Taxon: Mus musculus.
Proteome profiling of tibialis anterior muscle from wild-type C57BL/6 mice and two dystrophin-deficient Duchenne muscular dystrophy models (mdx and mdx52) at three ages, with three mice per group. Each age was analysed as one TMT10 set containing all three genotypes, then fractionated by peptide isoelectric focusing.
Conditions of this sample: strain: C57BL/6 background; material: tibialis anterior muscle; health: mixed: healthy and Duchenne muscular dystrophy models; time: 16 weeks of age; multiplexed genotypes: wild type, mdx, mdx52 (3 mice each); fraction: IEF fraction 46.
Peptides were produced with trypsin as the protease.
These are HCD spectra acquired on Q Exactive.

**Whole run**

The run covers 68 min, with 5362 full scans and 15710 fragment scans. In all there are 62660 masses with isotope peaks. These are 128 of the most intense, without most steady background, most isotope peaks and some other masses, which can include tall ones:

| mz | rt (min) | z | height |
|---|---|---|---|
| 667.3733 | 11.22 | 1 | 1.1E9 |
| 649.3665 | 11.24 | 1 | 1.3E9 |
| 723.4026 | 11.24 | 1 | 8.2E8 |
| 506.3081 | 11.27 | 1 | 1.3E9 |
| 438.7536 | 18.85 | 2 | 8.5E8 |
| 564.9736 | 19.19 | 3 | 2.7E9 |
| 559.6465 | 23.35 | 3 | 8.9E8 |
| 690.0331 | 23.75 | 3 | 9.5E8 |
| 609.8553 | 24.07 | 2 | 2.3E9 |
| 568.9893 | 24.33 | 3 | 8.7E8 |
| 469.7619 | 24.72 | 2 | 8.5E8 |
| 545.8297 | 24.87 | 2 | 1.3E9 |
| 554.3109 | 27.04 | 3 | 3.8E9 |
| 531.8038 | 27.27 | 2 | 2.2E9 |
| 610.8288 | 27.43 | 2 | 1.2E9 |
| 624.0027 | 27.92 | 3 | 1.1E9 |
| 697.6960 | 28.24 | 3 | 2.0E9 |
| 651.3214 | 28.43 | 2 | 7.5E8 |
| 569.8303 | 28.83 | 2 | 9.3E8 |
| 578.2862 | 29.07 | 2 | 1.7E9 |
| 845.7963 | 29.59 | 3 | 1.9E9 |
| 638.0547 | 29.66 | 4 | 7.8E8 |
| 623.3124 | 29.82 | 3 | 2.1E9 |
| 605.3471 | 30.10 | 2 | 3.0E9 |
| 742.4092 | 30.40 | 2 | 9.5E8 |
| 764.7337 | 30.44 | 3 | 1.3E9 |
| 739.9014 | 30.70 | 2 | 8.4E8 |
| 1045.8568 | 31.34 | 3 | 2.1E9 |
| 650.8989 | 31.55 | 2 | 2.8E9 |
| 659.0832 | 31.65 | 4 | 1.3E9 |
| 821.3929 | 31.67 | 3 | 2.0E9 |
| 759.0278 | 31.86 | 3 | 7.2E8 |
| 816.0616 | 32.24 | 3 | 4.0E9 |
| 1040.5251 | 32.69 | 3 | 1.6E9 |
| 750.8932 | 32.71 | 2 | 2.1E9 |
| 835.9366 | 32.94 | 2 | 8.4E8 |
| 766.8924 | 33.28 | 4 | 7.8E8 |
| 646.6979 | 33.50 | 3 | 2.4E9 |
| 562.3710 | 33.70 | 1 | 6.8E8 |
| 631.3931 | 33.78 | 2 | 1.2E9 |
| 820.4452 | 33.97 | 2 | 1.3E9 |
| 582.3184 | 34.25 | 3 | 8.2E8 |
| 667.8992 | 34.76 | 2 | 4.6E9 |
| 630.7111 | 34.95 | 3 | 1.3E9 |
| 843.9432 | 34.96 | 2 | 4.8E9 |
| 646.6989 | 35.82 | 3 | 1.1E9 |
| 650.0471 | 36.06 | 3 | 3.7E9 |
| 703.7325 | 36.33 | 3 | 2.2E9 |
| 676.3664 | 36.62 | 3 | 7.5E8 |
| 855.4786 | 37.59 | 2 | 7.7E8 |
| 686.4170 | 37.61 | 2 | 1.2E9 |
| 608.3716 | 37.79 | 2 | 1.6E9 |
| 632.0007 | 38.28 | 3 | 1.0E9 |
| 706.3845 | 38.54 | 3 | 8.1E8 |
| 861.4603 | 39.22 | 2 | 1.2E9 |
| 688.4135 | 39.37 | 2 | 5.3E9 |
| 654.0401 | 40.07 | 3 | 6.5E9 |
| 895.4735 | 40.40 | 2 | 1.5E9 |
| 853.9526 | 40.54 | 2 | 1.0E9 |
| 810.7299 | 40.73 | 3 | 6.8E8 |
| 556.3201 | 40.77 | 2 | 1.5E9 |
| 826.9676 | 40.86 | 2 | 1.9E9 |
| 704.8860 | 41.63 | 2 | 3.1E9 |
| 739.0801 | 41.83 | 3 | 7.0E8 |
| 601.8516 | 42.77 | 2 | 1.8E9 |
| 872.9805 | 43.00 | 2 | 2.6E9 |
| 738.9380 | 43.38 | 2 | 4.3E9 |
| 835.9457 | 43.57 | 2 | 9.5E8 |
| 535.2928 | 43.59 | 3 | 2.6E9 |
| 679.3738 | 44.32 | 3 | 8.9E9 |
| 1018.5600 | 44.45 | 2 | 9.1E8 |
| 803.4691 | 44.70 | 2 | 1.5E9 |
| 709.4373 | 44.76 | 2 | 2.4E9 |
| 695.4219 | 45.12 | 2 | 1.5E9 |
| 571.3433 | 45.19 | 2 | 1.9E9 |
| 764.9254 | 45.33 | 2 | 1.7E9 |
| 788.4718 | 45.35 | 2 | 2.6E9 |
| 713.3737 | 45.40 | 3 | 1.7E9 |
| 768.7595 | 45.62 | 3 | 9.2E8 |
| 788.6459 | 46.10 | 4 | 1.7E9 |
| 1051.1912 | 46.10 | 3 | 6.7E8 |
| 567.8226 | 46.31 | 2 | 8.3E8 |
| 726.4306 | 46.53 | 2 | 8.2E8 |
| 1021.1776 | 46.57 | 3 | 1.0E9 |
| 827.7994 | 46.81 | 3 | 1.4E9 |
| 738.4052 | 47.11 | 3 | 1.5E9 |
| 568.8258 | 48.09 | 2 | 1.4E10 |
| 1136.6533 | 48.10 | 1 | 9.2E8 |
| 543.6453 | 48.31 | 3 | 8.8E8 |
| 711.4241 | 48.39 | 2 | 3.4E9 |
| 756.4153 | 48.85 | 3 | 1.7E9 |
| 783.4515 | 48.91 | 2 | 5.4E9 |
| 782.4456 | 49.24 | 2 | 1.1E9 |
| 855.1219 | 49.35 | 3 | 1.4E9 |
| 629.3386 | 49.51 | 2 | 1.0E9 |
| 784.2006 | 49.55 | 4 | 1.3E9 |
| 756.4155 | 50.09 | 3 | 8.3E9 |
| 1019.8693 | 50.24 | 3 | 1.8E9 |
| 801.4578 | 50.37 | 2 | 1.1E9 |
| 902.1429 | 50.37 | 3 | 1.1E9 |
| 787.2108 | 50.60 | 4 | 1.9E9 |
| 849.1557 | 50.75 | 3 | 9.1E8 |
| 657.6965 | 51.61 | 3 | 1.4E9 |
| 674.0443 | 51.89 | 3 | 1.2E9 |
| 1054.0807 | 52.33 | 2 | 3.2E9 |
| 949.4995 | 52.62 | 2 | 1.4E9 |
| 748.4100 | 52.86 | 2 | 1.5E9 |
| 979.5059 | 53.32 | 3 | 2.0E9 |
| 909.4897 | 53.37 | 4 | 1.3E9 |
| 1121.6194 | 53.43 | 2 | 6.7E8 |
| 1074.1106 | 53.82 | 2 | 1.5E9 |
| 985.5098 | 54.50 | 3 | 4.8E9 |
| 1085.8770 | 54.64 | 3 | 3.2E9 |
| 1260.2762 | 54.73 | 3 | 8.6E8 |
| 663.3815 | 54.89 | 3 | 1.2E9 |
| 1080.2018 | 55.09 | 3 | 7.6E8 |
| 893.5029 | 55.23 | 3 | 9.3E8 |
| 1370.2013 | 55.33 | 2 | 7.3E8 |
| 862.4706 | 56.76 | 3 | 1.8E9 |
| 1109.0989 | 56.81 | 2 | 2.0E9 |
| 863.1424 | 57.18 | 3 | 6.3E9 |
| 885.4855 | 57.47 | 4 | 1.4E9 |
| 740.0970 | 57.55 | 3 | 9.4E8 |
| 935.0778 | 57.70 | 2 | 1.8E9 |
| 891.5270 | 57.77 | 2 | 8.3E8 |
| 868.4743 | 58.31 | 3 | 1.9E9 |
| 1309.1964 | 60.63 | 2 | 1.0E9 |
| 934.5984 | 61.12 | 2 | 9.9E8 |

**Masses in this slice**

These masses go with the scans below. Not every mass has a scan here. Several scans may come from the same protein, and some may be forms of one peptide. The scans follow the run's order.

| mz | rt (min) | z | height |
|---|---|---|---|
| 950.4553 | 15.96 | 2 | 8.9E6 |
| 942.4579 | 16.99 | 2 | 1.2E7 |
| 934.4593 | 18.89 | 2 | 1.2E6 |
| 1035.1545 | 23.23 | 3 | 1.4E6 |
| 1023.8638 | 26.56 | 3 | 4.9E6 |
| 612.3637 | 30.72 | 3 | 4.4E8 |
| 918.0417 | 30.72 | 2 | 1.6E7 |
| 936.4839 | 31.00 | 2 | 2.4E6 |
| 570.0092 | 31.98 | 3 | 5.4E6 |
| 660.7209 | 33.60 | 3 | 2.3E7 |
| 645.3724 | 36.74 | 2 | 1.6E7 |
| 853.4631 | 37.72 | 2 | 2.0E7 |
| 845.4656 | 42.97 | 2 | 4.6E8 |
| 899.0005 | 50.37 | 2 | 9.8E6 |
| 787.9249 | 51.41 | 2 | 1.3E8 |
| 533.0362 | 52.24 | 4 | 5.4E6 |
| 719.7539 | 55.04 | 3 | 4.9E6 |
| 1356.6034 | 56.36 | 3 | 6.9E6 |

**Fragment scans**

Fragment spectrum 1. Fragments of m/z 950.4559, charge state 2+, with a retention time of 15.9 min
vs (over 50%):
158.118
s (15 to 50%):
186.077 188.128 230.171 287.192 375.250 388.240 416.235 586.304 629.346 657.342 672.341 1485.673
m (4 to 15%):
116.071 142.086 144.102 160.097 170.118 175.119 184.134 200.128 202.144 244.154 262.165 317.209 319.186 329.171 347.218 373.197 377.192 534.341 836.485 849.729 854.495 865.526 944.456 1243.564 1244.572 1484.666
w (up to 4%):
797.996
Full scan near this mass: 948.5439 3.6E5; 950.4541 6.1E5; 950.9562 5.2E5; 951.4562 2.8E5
Fragment annotation: 175.119 -> y1+ | 230.171 -> cleaved tag | 287.192 -> b1+ | 388.240 -> a2+ | 416.235 -> b2+ | 586.304 -> b4+ | 629.346 -> a5+ | 657.342 -> b5+ | 672.341 -> y7+ | 944.456 -> y10+ | 1243.564 -> y13+ | 1244.572 -> y13+ isotope | 1484.666 -> y16+ | 1485.673 -> y16+ isotope
Proposed sequence: [+229.1629]-GEP[+15.9949]GAP[+15.9949]GENGTP[+15.9949]GQAGAR
Posterior probability: 40%
Other possibilities: other [60%]

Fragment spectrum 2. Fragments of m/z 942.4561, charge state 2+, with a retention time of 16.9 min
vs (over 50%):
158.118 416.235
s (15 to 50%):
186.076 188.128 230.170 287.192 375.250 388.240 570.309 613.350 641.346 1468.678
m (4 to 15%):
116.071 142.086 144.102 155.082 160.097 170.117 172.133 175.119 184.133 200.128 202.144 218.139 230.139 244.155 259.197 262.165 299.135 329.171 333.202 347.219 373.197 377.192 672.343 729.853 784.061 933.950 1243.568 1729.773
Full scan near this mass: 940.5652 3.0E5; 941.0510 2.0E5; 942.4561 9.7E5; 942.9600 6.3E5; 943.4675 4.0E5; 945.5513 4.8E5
Fragment annotation: 175.119 -> y1+ | 230.170 -> cleaved tag | 259.197 -> a1+ | 287.192 -> b1+ | 299.135 -> P[+15.9949]GQ internal | 388.240 -> a2+ | 416.235 -> b2+ | 570.309 -> b4+ | 613.350 -> a5+ | 641.346 -> b5+ | 672.343 -> y7+ | 933.950 -> precursor-NH3++ | 1243.568 -> y13+ | 1468.678 -> y16+
Proposed sequence: [+229.1629]-GEPGAP[+15.9949]GENGTP[+15.9949]GQAGAR
Posterior probability: 35%
Other possibilities: other [65%]

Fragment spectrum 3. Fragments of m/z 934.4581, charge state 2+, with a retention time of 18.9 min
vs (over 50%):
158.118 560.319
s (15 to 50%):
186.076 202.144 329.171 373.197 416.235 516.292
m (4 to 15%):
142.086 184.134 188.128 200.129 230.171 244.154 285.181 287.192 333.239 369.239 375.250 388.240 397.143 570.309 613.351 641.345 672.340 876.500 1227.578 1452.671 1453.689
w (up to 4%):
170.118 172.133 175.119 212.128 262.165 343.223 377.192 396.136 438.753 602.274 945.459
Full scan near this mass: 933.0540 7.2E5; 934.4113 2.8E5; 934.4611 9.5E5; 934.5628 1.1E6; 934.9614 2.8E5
Fragment annotation: 175.119 -> y1+ | 230.171 -> cleaved tag | 287.192 -> b1+ | 388.240 -> a2+ | 416.235 -> b2+ | 570.309 -> b4+ | 613.351 -> a5+ | 641.345 -> b5+ | 672.340 -> y7+ | 1227.578 -> y13+
Proposed sequence: [+229.1629]-GEPGAPGENGTP[+15.9949]GQAGAR
Posterior probability: 35%
Other possibilities: other [65%]

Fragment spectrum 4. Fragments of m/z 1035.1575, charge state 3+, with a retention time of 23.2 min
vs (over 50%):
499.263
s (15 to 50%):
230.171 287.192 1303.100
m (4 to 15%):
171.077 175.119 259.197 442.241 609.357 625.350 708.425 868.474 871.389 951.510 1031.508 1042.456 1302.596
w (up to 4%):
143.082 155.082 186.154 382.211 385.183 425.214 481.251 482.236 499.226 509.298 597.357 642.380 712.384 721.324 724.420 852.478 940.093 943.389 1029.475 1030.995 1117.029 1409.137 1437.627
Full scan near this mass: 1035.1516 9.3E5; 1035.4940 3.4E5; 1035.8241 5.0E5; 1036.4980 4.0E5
Fragment annotation: 143.082 -> P[+15.9949]G-CO internal | 155.082 -> PG internal | 171.077 -> P[+15.9949]G internal | 175.119 -> y1+ | 230.171 -> cleaved tag | 259.197 -> a1+ | 287.192 -> b1+ | 382.211 -> PGAVG internal | 425.214 -> y4-NH3+ | 442.241 -> y4+ | 482.236 -> y5-NH3+ | 499.263 -> y5+ | 609.357 -> b5+ | 708.425 -> b6+ | 721.324 -> y15++ | 852.478 -> b8+ | 871.389 -> y9+ | 1029.475 -> precursor-NH3+++ | 1031.508 -> b21++ | 1042.456 -> y11+ | 1303.100 -> b27++ | 1409.137 -> y31++
Proposed sequence: [+229.1629]-GPPGAVGSP[+15.9949]GVNGAP[+15.9949]GEAGRDGNP[+15.9949]GSDGPP[+15.9949]GR
Posterior probability: 10%
Other possibilities: [+229.1629]-GPP[+15.9949]GAVGSPGVNGAP[+15.9949]GEAGRDGNP[+15.9949]GSDGPP[+15.9949]GR [10%]; [+229.1629]-GPP[+15.9949]GAVGSP[+15.9949]GVNGAPGEAGRDGNP[+15.9949]GSDGPP[+15.9949]GR [10%]; other [70%]

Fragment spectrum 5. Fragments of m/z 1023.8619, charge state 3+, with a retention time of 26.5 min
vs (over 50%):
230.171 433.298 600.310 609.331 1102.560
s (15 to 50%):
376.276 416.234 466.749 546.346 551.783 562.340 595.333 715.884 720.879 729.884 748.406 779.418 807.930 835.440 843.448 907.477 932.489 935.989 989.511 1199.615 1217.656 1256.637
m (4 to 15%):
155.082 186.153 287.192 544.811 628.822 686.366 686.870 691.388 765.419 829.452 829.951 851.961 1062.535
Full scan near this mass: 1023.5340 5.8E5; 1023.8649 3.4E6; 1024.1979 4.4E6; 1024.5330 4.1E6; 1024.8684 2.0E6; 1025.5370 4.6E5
Fragment annotation: 155.082 -> PG internal | 230.171 -> cleaved tag | 287.192 -> b1+ | 376.276 -> y1+ | 416.234 -> b2+ | 433.298 -> y2+ | 466.749 -> y7++ | 544.811 -> b7++ | 551.783 -> y9++ | 562.340 -> y3+ | 600.310 -> y10++ | 609.331 -> b8++ | 628.822 -> y11++ | 686.366 -> b10++ | 686.870 -> b10++ isotope | 691.388 -> y4+ | 720.879 -> b11-H2O++ | 729.884 -> b11++ | 748.406 -> y5+ | 779.418 -> b12++ | 807.930 -> b13++ | 835.440 -> y6+ | 843.448 -> b14++ | 907.477 -> b15++ | 932.489 -> y7+ | 935.989 -> b16++ | 989.511 -> y8+ | 1102.560 -> y9+ | 1199.615 -> y10+ | 1217.656 -> b8+ | 1256.637 -> y11+
Proposed sequence: [+229.1629]-GESGNK[+229.1629]GEPGSVGAQGPP[+15.9949]GPSGEEGK[+229.1629]
Posterior probability: 90%

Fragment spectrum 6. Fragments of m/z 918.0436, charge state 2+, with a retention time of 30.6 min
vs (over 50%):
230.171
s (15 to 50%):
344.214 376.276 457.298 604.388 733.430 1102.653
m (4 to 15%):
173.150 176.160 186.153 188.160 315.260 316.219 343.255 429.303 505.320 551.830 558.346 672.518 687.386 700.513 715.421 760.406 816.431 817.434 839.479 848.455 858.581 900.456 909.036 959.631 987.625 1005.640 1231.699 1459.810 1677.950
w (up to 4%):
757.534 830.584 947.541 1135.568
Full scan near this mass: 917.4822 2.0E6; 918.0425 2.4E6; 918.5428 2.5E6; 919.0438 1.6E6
Fragment annotation: 230.171 -> cleaved tag | 315.260 -> a1+ | 343.255 -> b1+ | 376.276 -> y1+ | 505.320 -> y2+ | 551.830 -> b6++ | 604.388 -> y3+ | 672.518 -> a2+ | 700.513 -> b2+ | 715.421 -> y4-H2O+ | 733.430 -> y4+ | 757.534 -> b3+ | 830.584 -> a4+ | 848.455 -> y5+ | 858.581 -> b4+ | 909.036 -> precursor-H2O++ | 959.631 -> a5+ | 987.625 -> b5+ | 1102.653 -> b6+ | 1135.568 -> y8+ | 1231.699 -> b7+ | 1459.810 -> b9+
Proposed sequence: [+229.1629]-LK[+229.1629]GTEDEVEK[+229.1629]
Posterior probability: 98%

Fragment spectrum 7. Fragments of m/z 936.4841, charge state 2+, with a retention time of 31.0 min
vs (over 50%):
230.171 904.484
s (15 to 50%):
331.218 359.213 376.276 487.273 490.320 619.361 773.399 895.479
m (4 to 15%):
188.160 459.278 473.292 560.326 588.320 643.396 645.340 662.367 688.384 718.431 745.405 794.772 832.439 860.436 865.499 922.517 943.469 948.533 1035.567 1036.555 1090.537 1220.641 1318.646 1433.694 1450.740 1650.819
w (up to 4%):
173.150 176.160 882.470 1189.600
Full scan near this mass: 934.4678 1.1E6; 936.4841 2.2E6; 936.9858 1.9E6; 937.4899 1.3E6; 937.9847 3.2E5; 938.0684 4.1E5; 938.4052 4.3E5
Fragment annotation: 230.171 -> cleaved tag | 331.218 -> a1+ | 359.213 -> b1+ | 376.276 -> y1+ | 459.278 -> a2+ | 473.292 -> y2-NH3+ | 487.273 -> b2+ | 490.320 -> y2+ | 560.326 -> a3+ | 588.320 -> b3+ | 619.361 -> y3+ | 645.340 -> b4+ | 718.431 -> y4+ | 745.405 -> a5+ | 773.399 -> b5+ | 832.439 -> a6+ | 860.436 -> b6+ | 865.499 -> y5+ | 904.484 -> precursor-CH4SO++ | 943.469 -> b7-CH4SO+ | 948.533 -> y6-CH4SO+ | 1035.567 -> y7-CH4SO+ | 1090.537 -> b8-CH4SO+ | 1189.600 -> b9-CH4SO+ | 1220.641 -> y9-CH4SO+ | 1318.646 -> b10-CH4SO+
Proposed sequence: [+229.1629]-EQTGQSM[+15.9949]FVENK[+229.1629]
Posterior probability: 99%

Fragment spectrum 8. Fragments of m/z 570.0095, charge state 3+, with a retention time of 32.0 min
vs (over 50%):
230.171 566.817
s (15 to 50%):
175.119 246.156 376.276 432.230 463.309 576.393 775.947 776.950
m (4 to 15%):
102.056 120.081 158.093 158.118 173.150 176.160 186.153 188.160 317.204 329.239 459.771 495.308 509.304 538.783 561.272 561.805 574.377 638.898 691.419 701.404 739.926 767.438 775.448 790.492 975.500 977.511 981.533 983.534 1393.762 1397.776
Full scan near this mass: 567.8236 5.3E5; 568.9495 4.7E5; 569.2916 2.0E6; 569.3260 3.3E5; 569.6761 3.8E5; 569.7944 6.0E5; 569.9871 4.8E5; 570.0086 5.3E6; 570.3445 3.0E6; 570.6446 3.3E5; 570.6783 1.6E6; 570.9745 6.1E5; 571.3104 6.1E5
Fragment annotation: 102.056 -> imm E | 230.171 -> cleaved tag | 317.204 -> b1+ | 376.276 -> y1+ | 432.230 -> b2+ | 459.771 -> b4++ | 463.309 -> y2+ | 509.304 -> b5++ | 561.272 -> b3+ | 566.817 -> b6++ | 574.377 -> y6++ | 576.393 -> y3+ | 638.898 -> y7++ | 691.419 -> y4+ | 701.404 -> DEK[+229.1629]V internal | 790.492 -> y5+
Proposed sequence: [+229.1629]-SDEK[+229.1629]VDLSK[+229.1629]
Posterior probability: 99%

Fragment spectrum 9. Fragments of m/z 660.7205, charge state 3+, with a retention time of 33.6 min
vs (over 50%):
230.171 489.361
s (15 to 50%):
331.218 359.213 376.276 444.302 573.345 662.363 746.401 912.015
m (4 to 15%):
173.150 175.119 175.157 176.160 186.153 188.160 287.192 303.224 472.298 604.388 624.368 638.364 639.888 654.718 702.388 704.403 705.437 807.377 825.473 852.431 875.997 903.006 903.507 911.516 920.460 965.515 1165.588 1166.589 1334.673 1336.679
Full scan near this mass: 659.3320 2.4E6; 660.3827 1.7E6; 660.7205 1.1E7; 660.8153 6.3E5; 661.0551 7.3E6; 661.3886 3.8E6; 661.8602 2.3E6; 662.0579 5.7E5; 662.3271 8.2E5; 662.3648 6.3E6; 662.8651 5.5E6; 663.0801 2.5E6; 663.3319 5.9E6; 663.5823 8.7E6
Fragment annotation: 230.171 -> cleaved tag | 303.224 -> a1+ | 331.218 -> b1+ | 376.276 -> y1+ | 444.302 -> b2+ | 489.361 -> y2+ | 573.345 -> b3+ | 604.388 -> y3+ | 638.364 -> b7++ | 639.888 -> y7++ | 654.718 -> precursor-H2O+++ | 702.388 -> b4+ | 704.403 -> y8++ | 705.437 -> y4+ | 746.401 -> b9++ | 825.473 -> y10++
Proposed sequence: [+229.1629]-TLEESK[+229.1629]ETDIK[+229.1629]
Posterior probability: 99%

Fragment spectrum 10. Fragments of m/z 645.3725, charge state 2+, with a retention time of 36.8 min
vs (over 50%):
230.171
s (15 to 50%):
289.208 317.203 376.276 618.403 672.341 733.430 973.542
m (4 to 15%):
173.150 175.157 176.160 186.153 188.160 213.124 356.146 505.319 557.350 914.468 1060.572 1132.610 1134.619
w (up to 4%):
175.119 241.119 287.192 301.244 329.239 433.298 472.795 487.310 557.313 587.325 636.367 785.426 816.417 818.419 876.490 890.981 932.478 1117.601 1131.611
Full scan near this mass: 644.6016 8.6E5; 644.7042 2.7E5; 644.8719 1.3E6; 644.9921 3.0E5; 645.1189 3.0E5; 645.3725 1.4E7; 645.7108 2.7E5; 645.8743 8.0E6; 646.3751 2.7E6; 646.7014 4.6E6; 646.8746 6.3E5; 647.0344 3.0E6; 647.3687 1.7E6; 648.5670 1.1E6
Fragment annotation: 213.124 -> PE[+14.0157]-CO internal | 230.171 -> cleaved tag | 241.119 -> PE[+14.0157] internal | 289.208 -> a1+ | 317.203 -> b1+ | 356.146 -> PE[+14.0157]D internal | 376.276 -> y1+ | 487.310 -> y2-H2O+ | 505.319 -> y2+ | 557.313 -> b3+ | 618.403 -> y3+ | 636.367 -> precursor-H2O++ | 672.341 -> b4+ | 733.430 -> y4+ | 785.426 -> b5+ | 876.490 -> y5+ | 914.468 -> b6+ | 973.542 -> y6+
Proposed sequence: [+229.1629]-SPE[+14.0157]DLEK[+229.1629]
Posterior probability: 90%

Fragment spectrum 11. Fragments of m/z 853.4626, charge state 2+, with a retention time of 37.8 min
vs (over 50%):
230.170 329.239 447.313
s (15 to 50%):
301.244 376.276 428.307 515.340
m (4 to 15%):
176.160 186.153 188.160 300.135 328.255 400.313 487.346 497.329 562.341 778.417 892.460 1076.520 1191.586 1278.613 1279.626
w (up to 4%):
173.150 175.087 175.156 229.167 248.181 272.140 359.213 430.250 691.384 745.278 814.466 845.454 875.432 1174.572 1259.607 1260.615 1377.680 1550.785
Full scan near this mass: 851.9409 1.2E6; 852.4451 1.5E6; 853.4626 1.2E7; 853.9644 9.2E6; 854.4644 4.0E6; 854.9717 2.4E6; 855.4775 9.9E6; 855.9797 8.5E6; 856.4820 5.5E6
Fragment annotation: 230.170 -> cleaved tag | 272.140 -> PW[+15.9949]-CO internal | 300.135 -> PW[+15.9949] internal | 301.244 -> a1+ | 329.239 -> b1+ | 376.276 -> y1+ | 400.313 -> a2+ | 428.307 -> b2+ | 447.313 -> y2+ | 487.346 -> a3+ | 497.329 -> b3-H2O+ | 515.340 -> b3+ | 562.341 -> y3+ | 691.384 -> y4+ | 745.278 -> PW[+15.9949]NSED internal | 778.417 -> y5+ | 814.466 -> b5+ | 875.432 -> y6-NH3+ | 892.460 -> y6+ | 1076.520 -> y7-H2O+ | 1191.586 -> y8+ | 1259.607 -> b9+ | 1260.615 -> y9-H2O+ | 1278.613 -> y9+ | 1279.626 -> y9+ isotope | 1377.680 -> y10+
Proposed sequence: [+229.1629]-VVSPW[+15.9949]NSEDAK[+229.1629]
Posterior probability: 60%
Other possibilities: [+229.1629]-VVSP[+15.9949]WNSEDAK[+229.1629] [15%]; other [25%]

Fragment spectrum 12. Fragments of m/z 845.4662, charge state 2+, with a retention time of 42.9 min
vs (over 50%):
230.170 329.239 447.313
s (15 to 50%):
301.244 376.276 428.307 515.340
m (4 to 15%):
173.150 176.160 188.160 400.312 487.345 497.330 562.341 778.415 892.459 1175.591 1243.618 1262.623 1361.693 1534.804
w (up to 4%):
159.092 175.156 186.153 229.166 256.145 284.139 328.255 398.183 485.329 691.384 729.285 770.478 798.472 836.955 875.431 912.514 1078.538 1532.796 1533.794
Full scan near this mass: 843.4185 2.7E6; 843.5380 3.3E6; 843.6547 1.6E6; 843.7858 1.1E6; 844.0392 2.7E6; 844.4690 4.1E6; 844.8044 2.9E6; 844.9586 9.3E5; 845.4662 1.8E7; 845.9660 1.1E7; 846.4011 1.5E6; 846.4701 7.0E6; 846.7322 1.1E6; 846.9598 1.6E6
Fragment annotation: 159.092 -> imm W | 230.170 -> cleaved tag | 256.145 -> PW-CO internal | 284.139 -> PW internal | 301.244 -> a1+ | 329.239 -> b1+ | 376.276 -> y1+ | 398.183 -> PWN internal | 400.312 -> a2+ | 428.307 -> b2+ | 447.313 -> y2+ | 487.345 -> a3+ | 497.330 -> b3-H2O+ | 515.340 -> b3+ | 562.341 -> y3+ | 691.384 -> y4+ | 729.285 -> PWNSED internal | 770.478 -> a5+ | 778.415 -> y5+ | 798.472 -> b5+ | 836.955 -> precursor-NH3++ | 875.431 -> y6-NH3+ | 892.459 -> y6+ | 912.514 -> b6+ | 1078.538 -> y7+ | 1175.591 -> y8+ | 1243.618 -> b9+ | 1262.623 -> y9+ | 1361.693 -> y10+
Proposed sequence: [+229.1629]-VVSPWNSEDAK[+229.1629]
Posterior probability: 99%

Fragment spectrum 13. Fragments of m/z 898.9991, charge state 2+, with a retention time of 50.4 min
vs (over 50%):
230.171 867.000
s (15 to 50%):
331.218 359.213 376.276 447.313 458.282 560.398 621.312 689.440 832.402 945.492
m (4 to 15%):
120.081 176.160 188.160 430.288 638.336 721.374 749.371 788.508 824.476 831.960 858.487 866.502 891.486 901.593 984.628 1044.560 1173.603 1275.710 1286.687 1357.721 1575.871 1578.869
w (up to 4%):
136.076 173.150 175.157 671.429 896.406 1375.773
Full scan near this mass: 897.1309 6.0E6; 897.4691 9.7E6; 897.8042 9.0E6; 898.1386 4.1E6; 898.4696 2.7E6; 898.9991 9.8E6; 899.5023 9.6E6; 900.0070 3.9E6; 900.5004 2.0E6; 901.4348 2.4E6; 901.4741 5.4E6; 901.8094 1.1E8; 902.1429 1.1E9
Fragment annotation: 230.171 -> cleaved tag | 331.218 -> a1+ | 359.213 -> b1+ | 376.276 -> y1+ | 430.288 -> a2+ | 447.313 -> y2+ | 458.282 -> b2+ | 560.398 -> y3+ | 621.312 -> b3+ | 671.429 -> y4-H2O+ | 689.440 -> y4+ | 721.374 -> a4+ | 749.371 -> b4+ | 788.508 -> y5+ | 867.000 -> precursor-CH4SO++ | 896.406 -> b5+ | 901.593 -> y6+ | 945.492 -> b6-CH4SO+ | 984.628 -> y7-CH4SO+ | 1044.560 -> b7-CH4SO+ | 1173.603 -> b8-CH4SO+ | 1286.687 -> b9-CH4SO+ | 1357.721 -> b10-CH4SO+
Proposed sequence: [+229.1629]-EVM[+31.9898]QM[+15.9949]LVELAK[+229.1629]
Posterior probability: 90%

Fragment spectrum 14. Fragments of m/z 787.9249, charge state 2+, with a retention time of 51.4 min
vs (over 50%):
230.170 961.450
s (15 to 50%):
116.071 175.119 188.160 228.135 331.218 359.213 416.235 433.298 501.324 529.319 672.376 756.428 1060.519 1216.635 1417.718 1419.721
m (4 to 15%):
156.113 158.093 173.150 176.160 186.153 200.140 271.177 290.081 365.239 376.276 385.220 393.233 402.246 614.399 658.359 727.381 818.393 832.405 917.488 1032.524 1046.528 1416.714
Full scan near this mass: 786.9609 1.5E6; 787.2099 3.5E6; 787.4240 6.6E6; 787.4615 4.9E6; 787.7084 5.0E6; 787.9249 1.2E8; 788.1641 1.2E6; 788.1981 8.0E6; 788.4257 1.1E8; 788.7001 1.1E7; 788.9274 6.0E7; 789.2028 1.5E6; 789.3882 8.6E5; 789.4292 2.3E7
Fragment annotation: 158.093 -> y1-NH3+ | 175.119 -> y1+ | 200.140 -> IN-CO internal | 228.135 -> IN internal | 230.170 -> cleaved tag | 271.177 -> y2-NH3+ | 290.081 -> EC[+57.0215] internal | 331.218 -> a1+ | 359.213 -> b1+ | 385.220 -> y3-NH3+ | 402.246 -> y3+ | 416.235 -> b2+ | 501.324 -> a3+ | 529.319 -> b3+ | 614.399 -> y5+ | 658.359 -> b4+ | 818.393 -> b5+ | 917.488 -> y7+ | 961.450 -> b6+ | 1032.524 -> a7+ | 1046.528 -> y8+ | 1060.519 -> b7+ | 1216.635 -> y10+
Proposed sequence: [+229.1629]-EGIEC[+57.0215]E[+14.0157]VINLR
Posterior probability: 85%
Other possibilities: other [15%]

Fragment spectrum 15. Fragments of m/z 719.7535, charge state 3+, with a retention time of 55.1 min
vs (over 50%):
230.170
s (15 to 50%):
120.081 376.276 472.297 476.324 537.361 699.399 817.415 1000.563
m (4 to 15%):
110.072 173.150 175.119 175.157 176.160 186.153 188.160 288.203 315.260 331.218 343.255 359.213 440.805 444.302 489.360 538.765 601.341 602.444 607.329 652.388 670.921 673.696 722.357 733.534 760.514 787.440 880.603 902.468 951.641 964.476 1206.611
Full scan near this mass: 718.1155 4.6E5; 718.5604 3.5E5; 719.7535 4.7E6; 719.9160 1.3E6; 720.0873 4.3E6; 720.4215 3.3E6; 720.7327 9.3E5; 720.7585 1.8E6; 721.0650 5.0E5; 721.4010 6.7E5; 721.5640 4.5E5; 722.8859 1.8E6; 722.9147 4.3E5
Fragment annotation: 120.081 -> imm F | 230.170 -> cleaved tag | 315.260 -> a1+ | 343.255 -> b1+ | 376.276 -> y1+ | 440.805 -> y3++ | 444.302 -> a2+ | 472.297 -> b2+ | 476.324 -> y4++ | 601.341 -> b3+ | 670.921 -> y7++ | 733.534 -> y2+ | 817.415 -> b5+ | 880.603 -> y3+ | 951.641 -> y4+ | 964.476 -> b6+ | 1206.611 -> b8+
Proposed sequence: [+229.1629]-IEETDFLEAFK[+229.1629]K[+229.1629]
Posterior probability: 99%

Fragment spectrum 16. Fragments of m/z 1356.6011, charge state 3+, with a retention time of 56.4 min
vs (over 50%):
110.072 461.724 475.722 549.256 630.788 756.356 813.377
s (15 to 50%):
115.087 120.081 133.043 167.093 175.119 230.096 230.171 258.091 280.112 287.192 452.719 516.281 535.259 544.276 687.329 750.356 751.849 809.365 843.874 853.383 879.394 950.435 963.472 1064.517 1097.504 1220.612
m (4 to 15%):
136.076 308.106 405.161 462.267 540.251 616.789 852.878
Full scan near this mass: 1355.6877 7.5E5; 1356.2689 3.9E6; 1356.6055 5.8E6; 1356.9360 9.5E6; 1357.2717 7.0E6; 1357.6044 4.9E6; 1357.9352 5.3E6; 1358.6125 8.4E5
Fragment annotation: 110.072 -> imm H | 120.081 -> imm F | 133.043 -> imm C(cam) | 136.076 -> imm Y | 175.119 -> y1+ | 230.096 -> PC[+57.0215]-CO internal | 230.171 -> cleaved tag | 258.091 -> PC[+57.0215] internal | 280.112 -> C[+57.0215]F-CO internal | 287.192 -> b1+ | 308.106 -> C[+57.0215]F internal | 405.161 -> PC[+57.0215]F internal | 462.267 -> y4+ | 475.722 -> b7++ | 516.281 -> a3+ | 540.251 -> b8-H2O++ | 544.276 -> b3+ | 549.256 -> b8++ | 630.788 -> b9++ | 687.329 -> b10++ | 750.356 -> y6+ | 751.849 -> b11++ | 756.356 -> b5+ | 809.365 -> b12++ | 813.377 -> b6+ | 843.874 -> b13-H2O++ | 852.878 -> b13++ | 853.383 -> b13++ isotope | 879.394 -> b14-H2O++ | 950.435 -> b7+ | 963.472 -> y8+ | 1064.517 -> y9+ | 1097.504 -> b8+ | 1220.612 -> y11+
Proposed sequence: [+229.1629]-GPC[+57.0215]PDGHFYLEDSASC[+57.0215]LPC[+57.0215]FC[+57.0215]FGVTNVC[+57.0215]QSSLR picked at isotope +1
Posterior probability: 99%

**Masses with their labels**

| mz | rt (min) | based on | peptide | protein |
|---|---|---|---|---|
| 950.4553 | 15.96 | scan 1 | [+229.1629]-GEP[+15.9949]GAP[+15.9949]GENGTP[+15.9949]GQAGAR (only a guess) | Col1a2, if the peptide is right |
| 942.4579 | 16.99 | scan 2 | [+229.1629]-GEPGAP[+15.9949]GENGTP[+15.9949]GQAGAR (only a guess) | Col1a2, if the peptide is right |
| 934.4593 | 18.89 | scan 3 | [+229.1629]-GEPGAPGENGTP[+15.9949]GQAGAR (only a guess) | Col1a2, if the peptide is right |
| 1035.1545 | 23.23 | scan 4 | [+229.1629]-GPPGAVGSP[+15.9949]GVNGAP[+15.9949]GEAGRDGNP[+15.9949]GSDGPP[+15.9949]GR (only a guess) | Col1a2, if the peptide is right |
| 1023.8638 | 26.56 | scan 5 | [+229.1629]-GESGNK[+229.1629]GEPGSVGAQGPP[+15.9949]GPSGEEGK[+229.1629] | Col1a2 |
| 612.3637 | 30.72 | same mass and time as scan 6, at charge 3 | [+229.1629]-LK[+229.1629]GTEDEVEK[+229.1629] | Tpm2 |
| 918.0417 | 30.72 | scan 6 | [+229.1629]-LK[+229.1629]GTEDEVEK[+229.1629] | Tpm2 |
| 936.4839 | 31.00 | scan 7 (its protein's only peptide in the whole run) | [+229.1629]-EQTGQSM[+15.9949]FVENK[+229.1629] | Gprc5c (rests on one peptide) |
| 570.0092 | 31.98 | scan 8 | [+229.1629]-SDEK[+229.1629]VDLSK[+229.1629] | Mios |
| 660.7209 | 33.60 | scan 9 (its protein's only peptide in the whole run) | [+229.1629]-TLEESK[+229.1629]ETDIK[+229.1629] | Huwe1 (rests on one peptide) |
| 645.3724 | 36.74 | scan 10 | [+229.1629]-SPE[+14.0157]DLEK[+229.1629] | Gpi (or a close relative) |
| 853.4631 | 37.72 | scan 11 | [+229.1629]-VVSPW[+15.9949]NSEDAK[+229.1629] (uncertain) | Pdhb, if the peptide is right |
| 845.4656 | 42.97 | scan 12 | [+229.1629]-VVSPWNSEDAK[+229.1629] | Pdhb |
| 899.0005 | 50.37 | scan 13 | [+229.1629]-EVM[+31.9898]QM[+15.9949]LVELAK[+229.1629] | Gpi |
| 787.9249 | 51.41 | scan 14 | [+229.1629]-EGIEC[+57.0215]E[+14.0157]VINLR | Pdhb |
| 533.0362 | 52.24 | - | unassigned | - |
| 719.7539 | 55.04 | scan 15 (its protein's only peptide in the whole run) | [+229.1629]-IEETDFLEAFK[+229.1629]K[+229.1629] | Afg2b (rests on one peptide) |
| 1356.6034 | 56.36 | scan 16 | [+229.1629]-GPC[+57.0215]PDGHFYLEDSASC[+57.0215]LPC[+57.0215]FC[+57.0215]FGVTNVC[+57.0215]QSSLR picked at isotope +1 | Hspg2 |

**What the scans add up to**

- Scans 10 and 13: 2 peptides of Glucose-6-phosphate isomerase (Gpi, P06745). These scans cover residues 63-73 and 455-461 of its 558 residues. 1 of the peptides could also come from a close relative.
- Scans 12 and 14: 2 peptides of Pyruvate dehydrogenase E1 component subunit beta, mitochondrial (Pdhb, Q9D051). These scans cover residues 174-184 and 259-269 of its 359 residues. Scan 11 may belong here too.